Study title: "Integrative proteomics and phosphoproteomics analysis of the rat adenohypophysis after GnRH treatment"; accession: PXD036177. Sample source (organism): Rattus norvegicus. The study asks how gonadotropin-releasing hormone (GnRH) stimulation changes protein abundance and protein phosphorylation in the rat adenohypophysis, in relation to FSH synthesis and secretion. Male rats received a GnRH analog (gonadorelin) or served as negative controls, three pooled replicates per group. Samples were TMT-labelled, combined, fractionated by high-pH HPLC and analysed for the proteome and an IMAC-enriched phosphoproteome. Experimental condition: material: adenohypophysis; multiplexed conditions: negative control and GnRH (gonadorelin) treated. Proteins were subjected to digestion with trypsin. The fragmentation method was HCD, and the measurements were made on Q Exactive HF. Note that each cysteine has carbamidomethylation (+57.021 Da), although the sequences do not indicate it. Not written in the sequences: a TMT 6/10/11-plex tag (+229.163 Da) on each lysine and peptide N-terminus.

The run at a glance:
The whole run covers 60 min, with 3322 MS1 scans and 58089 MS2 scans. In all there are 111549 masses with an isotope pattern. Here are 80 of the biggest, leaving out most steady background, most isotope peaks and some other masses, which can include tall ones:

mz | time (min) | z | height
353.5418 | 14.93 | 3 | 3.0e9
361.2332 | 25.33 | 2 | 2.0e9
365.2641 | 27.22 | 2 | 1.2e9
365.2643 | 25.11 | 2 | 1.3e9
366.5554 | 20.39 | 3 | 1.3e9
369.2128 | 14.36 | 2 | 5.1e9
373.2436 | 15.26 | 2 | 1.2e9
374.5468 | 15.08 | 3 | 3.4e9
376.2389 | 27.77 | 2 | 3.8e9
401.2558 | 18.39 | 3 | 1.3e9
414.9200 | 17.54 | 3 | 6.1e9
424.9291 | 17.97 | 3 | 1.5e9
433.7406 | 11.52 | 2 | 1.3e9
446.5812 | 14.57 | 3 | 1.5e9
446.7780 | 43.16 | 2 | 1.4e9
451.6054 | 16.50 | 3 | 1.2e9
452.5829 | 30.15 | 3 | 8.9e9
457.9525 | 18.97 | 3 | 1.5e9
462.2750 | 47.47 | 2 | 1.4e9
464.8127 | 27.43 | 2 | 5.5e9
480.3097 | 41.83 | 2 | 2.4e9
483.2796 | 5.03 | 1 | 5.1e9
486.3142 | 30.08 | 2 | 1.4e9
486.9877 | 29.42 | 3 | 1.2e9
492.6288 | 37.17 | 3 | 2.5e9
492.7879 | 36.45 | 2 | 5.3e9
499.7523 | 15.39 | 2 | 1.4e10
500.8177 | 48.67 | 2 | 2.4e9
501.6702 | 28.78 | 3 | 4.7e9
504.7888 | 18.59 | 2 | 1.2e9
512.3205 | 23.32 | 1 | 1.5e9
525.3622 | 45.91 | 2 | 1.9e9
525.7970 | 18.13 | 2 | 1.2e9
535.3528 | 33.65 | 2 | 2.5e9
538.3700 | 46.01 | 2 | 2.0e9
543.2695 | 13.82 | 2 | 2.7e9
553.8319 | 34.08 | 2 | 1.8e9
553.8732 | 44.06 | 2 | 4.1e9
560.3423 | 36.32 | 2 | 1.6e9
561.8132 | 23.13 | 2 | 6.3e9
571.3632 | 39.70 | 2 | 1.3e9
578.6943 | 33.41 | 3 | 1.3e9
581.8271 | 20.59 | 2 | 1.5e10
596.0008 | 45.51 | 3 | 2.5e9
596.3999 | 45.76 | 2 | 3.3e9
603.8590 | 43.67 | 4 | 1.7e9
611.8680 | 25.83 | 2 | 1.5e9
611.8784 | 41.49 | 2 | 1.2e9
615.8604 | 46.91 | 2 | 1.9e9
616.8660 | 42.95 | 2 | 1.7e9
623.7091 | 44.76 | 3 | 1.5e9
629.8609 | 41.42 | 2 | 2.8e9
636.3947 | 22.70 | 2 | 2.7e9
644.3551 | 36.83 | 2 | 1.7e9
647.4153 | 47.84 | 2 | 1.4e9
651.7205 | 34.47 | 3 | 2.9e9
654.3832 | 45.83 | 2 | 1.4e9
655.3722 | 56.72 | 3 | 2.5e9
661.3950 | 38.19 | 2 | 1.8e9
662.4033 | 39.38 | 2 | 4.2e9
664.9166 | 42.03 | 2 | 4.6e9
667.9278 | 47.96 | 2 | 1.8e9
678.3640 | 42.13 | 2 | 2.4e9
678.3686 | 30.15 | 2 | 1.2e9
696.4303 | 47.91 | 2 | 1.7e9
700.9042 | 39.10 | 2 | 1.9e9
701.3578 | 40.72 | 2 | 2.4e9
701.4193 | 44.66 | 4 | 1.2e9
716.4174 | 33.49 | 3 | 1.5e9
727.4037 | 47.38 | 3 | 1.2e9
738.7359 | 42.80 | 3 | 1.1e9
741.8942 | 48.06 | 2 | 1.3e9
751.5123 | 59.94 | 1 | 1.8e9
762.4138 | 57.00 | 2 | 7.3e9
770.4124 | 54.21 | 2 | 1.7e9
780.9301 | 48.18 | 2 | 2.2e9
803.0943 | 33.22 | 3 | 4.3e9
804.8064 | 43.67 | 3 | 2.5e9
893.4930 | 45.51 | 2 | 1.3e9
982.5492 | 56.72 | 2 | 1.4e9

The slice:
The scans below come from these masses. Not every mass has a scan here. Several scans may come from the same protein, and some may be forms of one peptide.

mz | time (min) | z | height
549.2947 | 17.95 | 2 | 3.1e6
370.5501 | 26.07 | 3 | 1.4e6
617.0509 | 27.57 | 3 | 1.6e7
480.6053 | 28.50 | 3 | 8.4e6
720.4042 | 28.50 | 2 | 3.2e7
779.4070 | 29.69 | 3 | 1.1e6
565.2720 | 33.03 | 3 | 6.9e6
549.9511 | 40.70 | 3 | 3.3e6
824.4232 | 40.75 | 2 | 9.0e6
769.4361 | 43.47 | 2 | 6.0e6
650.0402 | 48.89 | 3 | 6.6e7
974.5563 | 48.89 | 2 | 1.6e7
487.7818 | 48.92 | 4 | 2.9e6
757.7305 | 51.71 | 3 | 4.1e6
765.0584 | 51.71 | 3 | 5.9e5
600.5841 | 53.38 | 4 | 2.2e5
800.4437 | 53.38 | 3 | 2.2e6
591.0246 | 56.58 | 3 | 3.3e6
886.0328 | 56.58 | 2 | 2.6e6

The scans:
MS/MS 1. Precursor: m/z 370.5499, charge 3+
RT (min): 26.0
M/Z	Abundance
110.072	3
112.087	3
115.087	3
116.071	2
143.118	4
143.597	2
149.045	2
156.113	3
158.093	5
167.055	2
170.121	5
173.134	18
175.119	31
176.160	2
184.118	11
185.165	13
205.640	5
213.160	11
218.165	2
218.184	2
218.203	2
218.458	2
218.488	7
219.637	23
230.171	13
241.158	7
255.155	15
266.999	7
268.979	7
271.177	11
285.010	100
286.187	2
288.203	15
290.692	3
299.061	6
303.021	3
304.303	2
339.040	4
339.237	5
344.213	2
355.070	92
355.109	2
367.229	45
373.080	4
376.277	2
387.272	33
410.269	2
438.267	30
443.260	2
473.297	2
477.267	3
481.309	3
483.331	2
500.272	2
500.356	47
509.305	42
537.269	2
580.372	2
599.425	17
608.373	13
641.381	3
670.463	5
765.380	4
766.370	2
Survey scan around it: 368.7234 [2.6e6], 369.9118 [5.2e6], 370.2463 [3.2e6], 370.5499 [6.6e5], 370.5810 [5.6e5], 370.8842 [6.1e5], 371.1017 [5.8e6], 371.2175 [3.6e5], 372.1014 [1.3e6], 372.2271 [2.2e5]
Possible peptides: unidentified
Some peaks fit a peptide that may have been co-isolated: HAAVLVLR (3+, m/z 369.91): 175.119 (y1), 288.203 (y2), 387.272 (y3), 438.267 (b2), 500.356 (y4), 509.305 (b3), 599.425 (y5), 608.373 (b4), 670.463 (y6)

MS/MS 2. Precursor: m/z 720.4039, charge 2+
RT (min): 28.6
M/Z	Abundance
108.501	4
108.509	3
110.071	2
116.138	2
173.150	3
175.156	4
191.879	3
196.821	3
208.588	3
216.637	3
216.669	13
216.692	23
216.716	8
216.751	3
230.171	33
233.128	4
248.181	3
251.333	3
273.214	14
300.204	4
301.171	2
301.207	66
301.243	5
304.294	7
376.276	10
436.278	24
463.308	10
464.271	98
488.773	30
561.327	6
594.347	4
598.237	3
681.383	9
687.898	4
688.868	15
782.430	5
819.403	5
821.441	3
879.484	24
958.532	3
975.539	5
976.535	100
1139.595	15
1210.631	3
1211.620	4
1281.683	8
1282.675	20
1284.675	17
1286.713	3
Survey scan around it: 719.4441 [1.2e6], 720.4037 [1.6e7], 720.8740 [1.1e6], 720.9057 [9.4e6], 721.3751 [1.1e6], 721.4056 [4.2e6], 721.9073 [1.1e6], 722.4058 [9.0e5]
Possible peptides:
1) AYPPTSMSK 0.99
Interpreted peaks: 230.171 (tag ion), 273.214 (a1), 301.207 (b1), 376.276 (y1), 436.278 (a2), 463.308 (y2), 464.271 (b2), 488.773 (y7 2+), 561.327 (b3), 594.347 (y3), 681.383 (y4), 782.430 (y5), 879.484 (y6), 958.532 (y7-H2O), 976.535 (y7), 1139.595 (y8)

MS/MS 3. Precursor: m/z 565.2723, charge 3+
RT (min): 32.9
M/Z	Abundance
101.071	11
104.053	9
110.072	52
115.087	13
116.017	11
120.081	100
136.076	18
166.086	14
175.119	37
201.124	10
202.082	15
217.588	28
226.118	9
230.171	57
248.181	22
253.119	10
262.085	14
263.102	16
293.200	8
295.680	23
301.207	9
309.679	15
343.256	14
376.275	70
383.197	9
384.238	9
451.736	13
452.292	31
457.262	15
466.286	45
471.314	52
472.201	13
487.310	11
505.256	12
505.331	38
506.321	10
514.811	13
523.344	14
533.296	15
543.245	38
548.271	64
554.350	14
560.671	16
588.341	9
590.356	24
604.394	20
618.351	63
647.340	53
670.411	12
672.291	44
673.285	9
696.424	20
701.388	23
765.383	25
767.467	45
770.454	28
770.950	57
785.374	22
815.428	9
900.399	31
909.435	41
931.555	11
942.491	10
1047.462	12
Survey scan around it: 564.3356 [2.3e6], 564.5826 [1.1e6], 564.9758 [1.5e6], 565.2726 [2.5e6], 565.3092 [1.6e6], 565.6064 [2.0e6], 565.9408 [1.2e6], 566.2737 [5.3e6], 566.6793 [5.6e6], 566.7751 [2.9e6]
Possible peptides:
1) ASCVFDIEACHR 0.99
Interpreted peaks: 110.072 (immonium H), 120.081 (immonium F), 175.119 (y1), 230.171 (tag ion), 301.207 (b1), 543.245 (y4), 548.271 (b3), 647.340 (b4), 672.291 (y5), 785.374 (y6), 900.399 (y7), 909.435 (b6), 1047.462 (y8)

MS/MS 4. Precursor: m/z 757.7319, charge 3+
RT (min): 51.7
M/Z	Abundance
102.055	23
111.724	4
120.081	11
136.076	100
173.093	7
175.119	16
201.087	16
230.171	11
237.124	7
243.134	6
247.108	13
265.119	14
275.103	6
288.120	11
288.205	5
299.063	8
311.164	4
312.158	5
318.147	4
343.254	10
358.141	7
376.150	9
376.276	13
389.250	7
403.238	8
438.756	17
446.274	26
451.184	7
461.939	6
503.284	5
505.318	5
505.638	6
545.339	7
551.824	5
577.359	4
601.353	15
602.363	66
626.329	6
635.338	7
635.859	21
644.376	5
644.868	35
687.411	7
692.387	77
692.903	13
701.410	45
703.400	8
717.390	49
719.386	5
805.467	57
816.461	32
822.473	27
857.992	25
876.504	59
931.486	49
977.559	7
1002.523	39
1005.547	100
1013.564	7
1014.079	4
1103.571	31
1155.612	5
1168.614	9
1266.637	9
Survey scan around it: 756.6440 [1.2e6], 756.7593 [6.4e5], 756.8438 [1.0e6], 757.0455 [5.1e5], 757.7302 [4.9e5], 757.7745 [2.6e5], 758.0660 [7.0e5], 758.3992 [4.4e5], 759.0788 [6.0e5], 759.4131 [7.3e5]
Possible peptides:
1) ISFDLAEYTADVDGVGTLR 0.99
Interpreted peaks: 102.055 (immonium E), 120.081 (immonium F), 136.076 (immonium Y), 173.093 (internal TA), 175.119 (y1), 201.087 (internal AE), 230.171 (tag ion), 237.124 (internal YT-CO), 247.108 (internal YT-H2O), 265.119 (internal YT), 288.120 (internal TAD), 288.205 (y2), 343.254 (b1), 389.250 (y3), 446.274 (y4), 451.184 (internal YTAD), 545.339 (y5), 577.359 (b3), 602.363 (y6), 692.387 (b4), 717.390 (y7), 805.467 (b5), 816.461 (y8), 876.504 (b6), 931.486 (y9), 977.559 (a7), 1002.523 (y10), 1005.547 (b7), 1103.571 (y11), 1168.614 (b8), 1266.637 (y12)

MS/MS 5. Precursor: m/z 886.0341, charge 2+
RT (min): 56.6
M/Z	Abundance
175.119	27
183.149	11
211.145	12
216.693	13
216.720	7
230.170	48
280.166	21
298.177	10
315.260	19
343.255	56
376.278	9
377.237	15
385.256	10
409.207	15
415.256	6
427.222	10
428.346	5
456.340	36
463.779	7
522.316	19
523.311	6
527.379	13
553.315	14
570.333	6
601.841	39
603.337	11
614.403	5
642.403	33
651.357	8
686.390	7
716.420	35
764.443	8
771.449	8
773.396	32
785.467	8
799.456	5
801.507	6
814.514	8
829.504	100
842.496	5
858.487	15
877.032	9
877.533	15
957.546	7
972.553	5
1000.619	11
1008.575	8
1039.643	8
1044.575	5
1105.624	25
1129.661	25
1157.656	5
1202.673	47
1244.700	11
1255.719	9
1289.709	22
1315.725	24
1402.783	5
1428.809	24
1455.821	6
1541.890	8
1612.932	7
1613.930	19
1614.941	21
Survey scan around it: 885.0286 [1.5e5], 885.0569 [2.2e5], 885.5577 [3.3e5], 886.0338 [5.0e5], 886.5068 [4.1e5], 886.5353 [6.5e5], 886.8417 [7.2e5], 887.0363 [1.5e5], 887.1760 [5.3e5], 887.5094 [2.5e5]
Possible peptides:
1) LIADESVSLLAAALR 0.99
Interpreted peaks: 175.119 (y1), 230.170 (tag ion), 315.260 (a1), 343.255 (b1), 428.346 (a2), 456.340 (b2), 527.379 (b3), 614.403 (y6), 642.403 (b4), 771.449 (b5), 814.514 (y8), 858.487 (b6), 877.032 (parent-H2O 2+), 877.533 (parent-NH3 2+), 957.546 (b7), 1000.619 (y10), 1044.575 (b8), 1129.661 (y11), 1157.656 (b9), 1244.700 (y12), 1315.725 (y13), 1428.809 (y14)
Likely interfering peptide: FPELLPLSELSPPMLIEHPLR (3+, m/z 886.51): 385.256 (y3), 522.316 (y4), 603.337 (b3), 651.357 (y5), 716.420 (b4), 764.443 (y6), 829.504 (b5), 1008.575 (y8), 1039.643 (b7), 1105.624 (y9), 1202.673 (y10), 1255.719 (b9), 1289.709 (y11), 1402.783 (y12)

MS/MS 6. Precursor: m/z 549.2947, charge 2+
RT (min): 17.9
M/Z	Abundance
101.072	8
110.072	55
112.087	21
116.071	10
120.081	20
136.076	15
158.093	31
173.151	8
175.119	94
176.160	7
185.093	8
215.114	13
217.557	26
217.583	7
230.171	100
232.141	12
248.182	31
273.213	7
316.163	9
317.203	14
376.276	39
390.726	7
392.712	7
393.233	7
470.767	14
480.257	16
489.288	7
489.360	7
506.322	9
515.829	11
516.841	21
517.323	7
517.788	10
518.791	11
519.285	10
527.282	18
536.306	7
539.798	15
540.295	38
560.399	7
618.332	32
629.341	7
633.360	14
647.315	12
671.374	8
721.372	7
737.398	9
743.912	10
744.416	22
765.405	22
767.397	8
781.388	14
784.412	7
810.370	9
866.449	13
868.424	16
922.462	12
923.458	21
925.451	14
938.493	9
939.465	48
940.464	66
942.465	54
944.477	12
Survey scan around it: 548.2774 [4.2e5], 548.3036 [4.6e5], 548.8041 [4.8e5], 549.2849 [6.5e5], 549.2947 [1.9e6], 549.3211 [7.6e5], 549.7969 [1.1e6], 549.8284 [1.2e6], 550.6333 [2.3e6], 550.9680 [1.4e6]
Possible peptides:
1) SATQ(+0.98)FTGR 0.99
Interpreted peaks: 112.087 (immonium R-NH3), 120.081 (immonium F), 158.093 (y1-NH3), 175.119 (y1), 215.114 (y2-NH3), 230.171 (tag ion), 232.141 (y2), 316.163 (y3-NH3), 317.203 (b1), 480.257 (y4), 489.288 (b3), 540.295 (parent-H2O 2+), 618.332 (b4), 765.405 (b5), 781.388 (y7), 866.449 (b6)

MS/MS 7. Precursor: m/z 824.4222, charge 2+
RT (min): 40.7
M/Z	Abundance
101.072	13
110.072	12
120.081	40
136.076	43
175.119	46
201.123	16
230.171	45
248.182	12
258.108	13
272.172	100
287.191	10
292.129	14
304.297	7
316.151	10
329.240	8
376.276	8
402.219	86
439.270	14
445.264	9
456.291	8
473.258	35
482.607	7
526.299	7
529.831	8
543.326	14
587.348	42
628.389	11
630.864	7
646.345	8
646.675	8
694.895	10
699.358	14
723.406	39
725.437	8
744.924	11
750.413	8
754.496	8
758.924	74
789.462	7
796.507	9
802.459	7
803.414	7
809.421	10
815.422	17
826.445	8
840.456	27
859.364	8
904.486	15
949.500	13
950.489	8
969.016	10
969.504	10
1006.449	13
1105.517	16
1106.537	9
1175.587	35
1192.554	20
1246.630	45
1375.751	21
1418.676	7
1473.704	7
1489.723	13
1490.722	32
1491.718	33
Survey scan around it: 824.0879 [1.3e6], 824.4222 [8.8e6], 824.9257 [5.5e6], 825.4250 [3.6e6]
Possible peptides:
1) GDAPECFVSPLAR 0.99
Interpreted peaks: 120.081 (immonium F), 175.119 (y1), 230.171 (tag ion), 287.191 (b1), 402.219 (b2), 439.270 (y4-NH3), 445.264 (a3), 456.291 (y4), 473.258 (b3), 526.299 (y5-NH3), 543.326 (y5), 699.358 (b5), 789.462 (y7), 815.422 (parent-H2O 2+), 949.500 (y8), 1006.449 (b7), 1105.517 (b8), 1175.587 (y10), 1192.554 (b9), 1246.630 (y11)

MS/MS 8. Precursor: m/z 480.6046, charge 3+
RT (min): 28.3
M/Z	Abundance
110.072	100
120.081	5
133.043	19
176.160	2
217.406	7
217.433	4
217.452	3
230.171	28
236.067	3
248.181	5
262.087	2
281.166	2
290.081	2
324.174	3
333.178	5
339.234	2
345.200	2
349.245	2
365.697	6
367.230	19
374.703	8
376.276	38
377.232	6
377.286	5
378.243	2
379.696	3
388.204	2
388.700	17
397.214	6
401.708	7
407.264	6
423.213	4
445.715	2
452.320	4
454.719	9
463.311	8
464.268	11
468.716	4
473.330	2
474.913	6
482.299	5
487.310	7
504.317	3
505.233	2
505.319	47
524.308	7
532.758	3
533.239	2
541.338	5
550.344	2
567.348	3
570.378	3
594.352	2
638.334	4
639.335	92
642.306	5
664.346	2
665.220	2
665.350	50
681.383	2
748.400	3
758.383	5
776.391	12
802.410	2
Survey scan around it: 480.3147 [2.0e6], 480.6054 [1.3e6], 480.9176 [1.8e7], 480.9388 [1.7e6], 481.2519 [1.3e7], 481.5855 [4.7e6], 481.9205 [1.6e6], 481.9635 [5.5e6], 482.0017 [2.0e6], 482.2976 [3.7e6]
Same neutral mass as scan 2, at another charge and at about the same time. The peaks in common include scan 2's b2, y1, y2, y3 and y4.
Possible peptides:
1) AYPPTSMSK 0.90
Interpreted peaks: 230.171 (tag ion), 376.276 (y1), 463.311 (y2), 464.268 (b2), 594.352 (y3), 664.346 (y4-NH3), 681.383 (y4)
Likely interfering peptide: FFDHCEK (3+, m/z 480.92): 505.319 (y2), 524.308 (b2), 639.335 (b3), 665.350 (y3), 776.391 (b4), 802.410 (y4)

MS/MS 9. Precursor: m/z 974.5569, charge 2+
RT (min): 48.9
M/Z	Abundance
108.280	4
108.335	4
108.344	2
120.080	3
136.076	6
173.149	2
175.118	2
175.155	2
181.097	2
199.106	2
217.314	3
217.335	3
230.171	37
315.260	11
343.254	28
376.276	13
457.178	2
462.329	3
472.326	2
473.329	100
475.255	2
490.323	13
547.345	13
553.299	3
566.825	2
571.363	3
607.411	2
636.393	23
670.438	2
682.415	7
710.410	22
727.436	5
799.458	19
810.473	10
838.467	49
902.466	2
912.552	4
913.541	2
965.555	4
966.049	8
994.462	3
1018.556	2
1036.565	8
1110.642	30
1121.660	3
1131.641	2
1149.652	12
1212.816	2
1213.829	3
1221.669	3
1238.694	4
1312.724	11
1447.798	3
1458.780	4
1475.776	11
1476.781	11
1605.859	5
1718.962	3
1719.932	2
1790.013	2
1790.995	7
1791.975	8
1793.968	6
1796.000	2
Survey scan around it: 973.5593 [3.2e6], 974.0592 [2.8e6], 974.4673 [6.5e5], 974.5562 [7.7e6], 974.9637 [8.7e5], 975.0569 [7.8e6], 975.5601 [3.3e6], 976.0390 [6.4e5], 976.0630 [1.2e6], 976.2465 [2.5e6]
Possible peptides:
1) LFGYQPTIYYPK 0.99
Interpreted peaks: 120.080 (immonium F), 136.076 (immonium Y), 181.097 (internal PT-H2O), 199.106 (internal PT), 230.171 (tag ion), 315.260 (a1), 343.254 (b1), 376.276 (y1), 462.329 (a2), 473.329 (y2), 475.255 (internal PTIY), 490.323 (b2), 547.345 (b3), 636.393 (y3), 682.415 (a4), 710.410 (b4), 799.458 (y4), 810.473 (a5), 838.467 (b5), 965.555 (parent-H2O 2+), 966.049 (parent-NH3 2+), 1018.556 (b7-H2O), 1036.565 (b7), 1110.642 (y7), 1121.660 (a8), 1131.641 (b8-H2O), 1149.652 (b8), 1221.669 (y8-NH3), 1238.694 (y8), 1312.724 (b9), 1458.780 (y10), 1475.776 (b10), 1476.781 (b10 iso1), 1605.859 (y11)

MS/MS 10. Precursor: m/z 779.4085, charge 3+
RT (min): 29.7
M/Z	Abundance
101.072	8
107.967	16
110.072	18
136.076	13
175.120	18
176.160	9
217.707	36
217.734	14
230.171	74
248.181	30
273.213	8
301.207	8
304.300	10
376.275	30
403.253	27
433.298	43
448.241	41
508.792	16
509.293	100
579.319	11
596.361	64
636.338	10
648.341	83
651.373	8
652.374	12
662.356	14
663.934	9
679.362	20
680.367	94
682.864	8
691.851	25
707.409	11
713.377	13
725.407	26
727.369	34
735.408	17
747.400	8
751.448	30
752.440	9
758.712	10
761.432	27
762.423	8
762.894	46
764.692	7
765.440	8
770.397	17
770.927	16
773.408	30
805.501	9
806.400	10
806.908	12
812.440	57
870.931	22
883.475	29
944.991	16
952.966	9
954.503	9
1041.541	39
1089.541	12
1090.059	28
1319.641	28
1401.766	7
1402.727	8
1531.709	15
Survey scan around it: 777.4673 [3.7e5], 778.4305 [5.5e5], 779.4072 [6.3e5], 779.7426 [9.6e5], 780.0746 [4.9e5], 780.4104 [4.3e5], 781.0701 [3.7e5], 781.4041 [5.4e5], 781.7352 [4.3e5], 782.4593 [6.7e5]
Possible peptides:
1) W(+31.99)KPDYDSAASEYGK 0.90
Interpreted peaks: 136.076 (immonium Y), 230.171 (tag ion), 376.275 (y1), 403.253 (b2 2+), 433.298 (y2), 448.241 (b1), 509.293 (b4 2+), 596.361 (y3), 648.341 (b6 2+), 691.851 (b7 2+), 725.407 (y4), 727.369 (b8 2+), 762.894 (b9 2+), 773.408 (parent-H2O 3+), 805.501 (b2), 806.400 (b10 2+), 806.908 (b10 2+ iso1), 812.440 (y5), 870.931 (b11 2+), 883.475 (y6), 944.991 (y13 2+), 954.503 (y7), 1041.541 (y8), 1319.641 (y10), 1531.709 (y12)

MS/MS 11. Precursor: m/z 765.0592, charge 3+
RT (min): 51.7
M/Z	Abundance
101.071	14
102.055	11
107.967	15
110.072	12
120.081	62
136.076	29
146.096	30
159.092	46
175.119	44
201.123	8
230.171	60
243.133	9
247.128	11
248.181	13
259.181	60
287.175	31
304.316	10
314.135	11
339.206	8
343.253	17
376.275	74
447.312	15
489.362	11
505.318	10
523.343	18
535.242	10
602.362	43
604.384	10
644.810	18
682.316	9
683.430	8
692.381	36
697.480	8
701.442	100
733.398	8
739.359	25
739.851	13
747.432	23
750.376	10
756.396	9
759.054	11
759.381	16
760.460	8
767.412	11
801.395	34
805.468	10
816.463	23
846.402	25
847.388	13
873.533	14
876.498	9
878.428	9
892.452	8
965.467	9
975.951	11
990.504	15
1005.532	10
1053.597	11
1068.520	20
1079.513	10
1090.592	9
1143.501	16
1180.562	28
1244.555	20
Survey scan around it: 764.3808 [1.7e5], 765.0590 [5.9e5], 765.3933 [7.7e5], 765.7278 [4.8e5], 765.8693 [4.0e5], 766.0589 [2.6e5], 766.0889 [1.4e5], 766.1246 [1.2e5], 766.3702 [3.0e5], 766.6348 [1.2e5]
Possible peptides:
1) ISFDLAEYTADVDGVGTLR with a sodium ion in place of a proton (+21.982 Da); the site is not settled 0.40
Interpreted peaks: 102.055 (immonium E), 120.081 (immonium F), 136.076 (immonium Y), 175.119 (y1), 230.171 (tag ion), 343.253 (b1), 602.362 (y6), 644.810 (y12 2+), 692.381 (b4), 759.054 (parent-H2O 3+), 759.381 (parent-NH3 3+), 801.395 (y15 2+), 805.468 (b5), 816.463 (y8), 876.498 (b6), 975.951 (y18 2+), 1005.532 (b7)

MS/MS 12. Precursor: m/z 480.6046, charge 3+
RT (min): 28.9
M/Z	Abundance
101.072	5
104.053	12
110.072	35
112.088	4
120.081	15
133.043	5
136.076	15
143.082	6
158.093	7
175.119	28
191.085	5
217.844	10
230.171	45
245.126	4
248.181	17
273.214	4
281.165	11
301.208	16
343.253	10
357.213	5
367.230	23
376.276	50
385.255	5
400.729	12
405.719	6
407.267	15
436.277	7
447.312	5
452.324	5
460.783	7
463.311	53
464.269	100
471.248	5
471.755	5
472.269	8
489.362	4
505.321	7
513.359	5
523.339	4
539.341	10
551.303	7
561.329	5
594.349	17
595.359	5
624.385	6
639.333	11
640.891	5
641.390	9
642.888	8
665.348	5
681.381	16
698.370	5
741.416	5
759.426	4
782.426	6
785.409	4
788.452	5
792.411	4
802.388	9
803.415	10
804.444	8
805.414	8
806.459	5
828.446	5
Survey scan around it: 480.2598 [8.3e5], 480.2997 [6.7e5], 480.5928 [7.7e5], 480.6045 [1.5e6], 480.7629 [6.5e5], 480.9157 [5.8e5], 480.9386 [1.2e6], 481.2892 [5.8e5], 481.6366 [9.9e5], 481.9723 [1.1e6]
The same precursor as scan 8. Shared peaks include that scan's b2, y1, y2, y3 and y4.
Possible peptides:
1) AYPPTSMSK 0.99
Interpreted peaks: 104.053 (immonium M), 136.076 (immonium Y), 230.171 (tag ion), 273.214 (a1), 301.208 (b1), 376.276 (y1), 436.277 (a2), 463.311 (y2), 464.269 (b2), 561.329 (b3), 594.349 (y3), 681.381 (y4), 741.416 (b5-H2O), 759.426 (b5), 782.426 (y5), 828.446 (b6-H2O)

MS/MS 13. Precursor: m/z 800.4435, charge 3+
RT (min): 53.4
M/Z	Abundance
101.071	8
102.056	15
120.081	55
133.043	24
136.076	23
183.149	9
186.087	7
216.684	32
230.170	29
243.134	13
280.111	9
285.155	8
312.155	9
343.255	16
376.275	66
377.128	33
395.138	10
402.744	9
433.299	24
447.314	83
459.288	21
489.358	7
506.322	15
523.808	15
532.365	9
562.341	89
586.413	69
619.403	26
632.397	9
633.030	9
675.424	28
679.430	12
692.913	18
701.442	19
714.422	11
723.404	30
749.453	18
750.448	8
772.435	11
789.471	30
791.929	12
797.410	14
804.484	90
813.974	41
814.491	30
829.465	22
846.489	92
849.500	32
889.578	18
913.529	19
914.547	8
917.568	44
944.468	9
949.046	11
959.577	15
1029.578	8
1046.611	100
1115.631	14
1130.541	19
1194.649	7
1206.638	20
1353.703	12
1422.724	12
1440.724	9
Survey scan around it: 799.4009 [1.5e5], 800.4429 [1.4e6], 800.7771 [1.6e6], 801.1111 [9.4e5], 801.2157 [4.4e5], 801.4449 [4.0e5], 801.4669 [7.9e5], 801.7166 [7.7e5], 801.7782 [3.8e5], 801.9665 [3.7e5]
Possible peptides:
1) IYLGQLECFSLGNLDAK 0.99
Interpreted peaks: 101.071 (immonium Q), 102.056 (immonium E), 120.081 (immonium F), 133.043 (immonium C(cam)), 136.076 (immonium Y), 186.087 (internal GQ), 230.170 (tag ion), 243.134 (internal LE), 285.155 (internal LGN), 343.255 (b1), 376.275 (y1), 377.128 (internal CFS-H2O), 395.138 (internal CFS), 447.314 (y2), 506.322 (b2), 523.808 (y8 2+), 562.341 (y3), 619.403 (b3), 675.424 (y4), 772.435 (y5-NH3), 789.471 (y5), 804.484 (b5), 829.465 (y6-NH3), 846.489 (y6), 889.578 (a6), 917.568 (b6), 959.577 (y7), 1029.578 (b7-NH3), 1046.611 (b7), 1206.638 (b8), 1353.703 (b9), 1422.724 (b10-H2O)

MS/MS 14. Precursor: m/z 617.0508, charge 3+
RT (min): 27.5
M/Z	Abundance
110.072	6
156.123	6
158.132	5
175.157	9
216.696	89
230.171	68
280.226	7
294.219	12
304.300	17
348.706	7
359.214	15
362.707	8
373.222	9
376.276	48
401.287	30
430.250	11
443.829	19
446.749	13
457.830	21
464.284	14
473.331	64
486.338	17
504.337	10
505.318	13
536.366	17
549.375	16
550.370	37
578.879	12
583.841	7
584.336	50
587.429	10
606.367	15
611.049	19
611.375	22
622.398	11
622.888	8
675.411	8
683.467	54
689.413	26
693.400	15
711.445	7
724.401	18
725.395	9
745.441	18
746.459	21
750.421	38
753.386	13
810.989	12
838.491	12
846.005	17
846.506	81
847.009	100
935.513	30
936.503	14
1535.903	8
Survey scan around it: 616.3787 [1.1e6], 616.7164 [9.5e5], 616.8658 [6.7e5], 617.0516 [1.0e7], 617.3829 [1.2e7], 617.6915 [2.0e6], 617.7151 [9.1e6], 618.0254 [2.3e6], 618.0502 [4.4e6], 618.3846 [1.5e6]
Possible peptides:
1) KITIGQGSTEK 0.99
Interpreted peaks: 230.171 (tag ion), 294.219 (b1 2+), 376.276 (y1), 401.287 (b3 2+), 457.830 (b4 2+), 486.338 (b5 2+), 505.318 (y2), 550.370 (b6 2+), 578.879 (b7 2+), 587.429 (b1), 606.367 (y3), 611.049 (parent-H2O 3+), 611.375 (parent-NH3 3+), 622.398 (b8 2+), 693.400 (y4), 750.421 (y5), 935.513 (y7)

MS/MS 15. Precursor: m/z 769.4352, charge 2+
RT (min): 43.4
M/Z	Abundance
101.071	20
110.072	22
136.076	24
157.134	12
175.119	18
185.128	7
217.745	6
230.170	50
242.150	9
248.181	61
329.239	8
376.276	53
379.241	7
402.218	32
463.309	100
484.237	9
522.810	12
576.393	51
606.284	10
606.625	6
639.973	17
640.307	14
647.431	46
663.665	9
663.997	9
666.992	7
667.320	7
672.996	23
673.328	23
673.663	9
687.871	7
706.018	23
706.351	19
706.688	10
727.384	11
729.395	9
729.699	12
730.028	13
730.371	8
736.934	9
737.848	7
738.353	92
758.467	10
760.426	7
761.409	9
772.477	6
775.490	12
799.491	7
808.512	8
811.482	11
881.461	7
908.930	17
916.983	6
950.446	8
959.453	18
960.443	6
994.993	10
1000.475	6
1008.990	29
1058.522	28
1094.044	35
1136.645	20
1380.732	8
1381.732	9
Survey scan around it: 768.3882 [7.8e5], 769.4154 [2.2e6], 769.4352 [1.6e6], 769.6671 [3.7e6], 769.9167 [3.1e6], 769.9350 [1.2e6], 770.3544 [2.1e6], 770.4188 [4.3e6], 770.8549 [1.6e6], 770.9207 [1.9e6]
Possible peptides: unidentified

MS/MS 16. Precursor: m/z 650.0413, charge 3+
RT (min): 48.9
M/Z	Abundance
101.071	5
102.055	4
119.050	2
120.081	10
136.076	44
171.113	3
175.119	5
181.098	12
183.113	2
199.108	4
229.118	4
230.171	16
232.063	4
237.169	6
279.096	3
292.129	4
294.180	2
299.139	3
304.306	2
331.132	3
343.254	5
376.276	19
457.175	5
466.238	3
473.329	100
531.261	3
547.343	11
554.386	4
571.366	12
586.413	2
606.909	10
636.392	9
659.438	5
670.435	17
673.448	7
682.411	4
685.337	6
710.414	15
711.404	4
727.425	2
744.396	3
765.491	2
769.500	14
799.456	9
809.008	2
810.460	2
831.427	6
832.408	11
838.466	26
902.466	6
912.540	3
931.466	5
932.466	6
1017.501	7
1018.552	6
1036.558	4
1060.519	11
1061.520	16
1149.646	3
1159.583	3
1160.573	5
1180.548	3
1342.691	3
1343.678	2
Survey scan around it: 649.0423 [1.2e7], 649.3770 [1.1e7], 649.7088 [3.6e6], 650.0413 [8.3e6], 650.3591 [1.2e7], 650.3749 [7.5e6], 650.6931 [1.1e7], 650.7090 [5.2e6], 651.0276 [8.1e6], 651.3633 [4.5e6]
Same neutral mass as scan 9, in a different charge state and at about the same time. Shared peaks include scan 9's b4, b5, b7, b8, y1, y2, y3 and y4.
Possible peptides:
1) LFGYQPTIYYPK 0.99
Interpreted peaks: 101.071 (immonium Q), 120.081 (immonium F), 136.076 (immonium Y), 171.113 (internal PT-CO), 181.098 (internal PT-H2O), 199.108 (internal PT), 230.171 (tag ion), 237.169 (y2 2+), 292.129 (internal YQ), 343.254 (b1), 376.276 (y1), 473.329 (y2), 547.343 (b3), 636.392 (y3), 682.411 (a4), 710.414 (b4), 799.456 (y4), 838.466 (b5), 912.540 (y5), 1018.552 (b7-H2O), 1036.558 (b7), 1149.646 (b8)

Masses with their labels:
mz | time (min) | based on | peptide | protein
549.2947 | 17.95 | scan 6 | SATQ(+0.98)FTGR | Naxe
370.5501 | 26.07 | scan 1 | not assigned | -
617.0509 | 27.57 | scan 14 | KITIGQGSTEK | Mthfd1l
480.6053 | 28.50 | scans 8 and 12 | AYPPTSMSK | Naxe
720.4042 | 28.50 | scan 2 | AYPPTSMSK | Naxe
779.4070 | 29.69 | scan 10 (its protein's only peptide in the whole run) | W(+31.99)KPDYDSAASEYGK | Napg (rests on one peptide)
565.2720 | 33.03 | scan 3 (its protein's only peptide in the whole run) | ASCVFDIEACHR | Pdzd8 (rests on one peptide)
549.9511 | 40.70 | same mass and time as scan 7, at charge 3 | GDAPECFVSPLAR | Mthfd1l
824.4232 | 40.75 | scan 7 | GDAPECFVSPLAR | Mthfd1l
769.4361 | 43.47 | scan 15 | not assigned | -
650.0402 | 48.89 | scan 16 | LFGYQPTIYYPK | Naxe
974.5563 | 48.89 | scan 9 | LFGYQPTIYYPK | Naxe
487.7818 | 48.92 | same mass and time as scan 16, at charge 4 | LFGYQPTIYYPK | Naxe
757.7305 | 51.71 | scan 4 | ISFDLAEYTADVDGVGTLR | Gmds
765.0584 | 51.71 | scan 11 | ISFDLAEYTADVDGVGTLR and a sodium ion in place of a proton (+21.982 Da), position not fixed by the fragments (only a guess) | Gmds, if the peptide is right
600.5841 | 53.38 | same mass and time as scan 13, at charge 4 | IYLGQLECFSLGNLDAK | Gmds
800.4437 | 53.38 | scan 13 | IYLGQLECFSLGNLDAK | Gmds
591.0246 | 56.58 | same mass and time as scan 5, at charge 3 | LIADESVSLLAAALR | Mthfd1l
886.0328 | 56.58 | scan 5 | LIADESVSLLAAALR | Mthfd1l

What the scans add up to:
- Scans 2, 6, 8, 9, 12 and 16: 3 peptides of NAD(P)H-hydrate epimerase (Naxe, B0BNM1). These scans cover residues 92-100, 127-138 and 241-248 of its 282 residues.
- Scans 4 and 13: 2 peptides of GDP-mannose 4,6 dehydratase (Gmds, F7FFK9). These scans cover residues 116-134 and 230-246 of its 372 residues. Scan 11 may belong here too.
- Scans 5, 7 and 14: 3 peptides of Monofunctional C1-tetrahydrofolate synthase, mitochondrial (Mthfd1l, B2GUZ3). These scans cover residues 192-204, 311-325 and 585-595 of its 977 residues.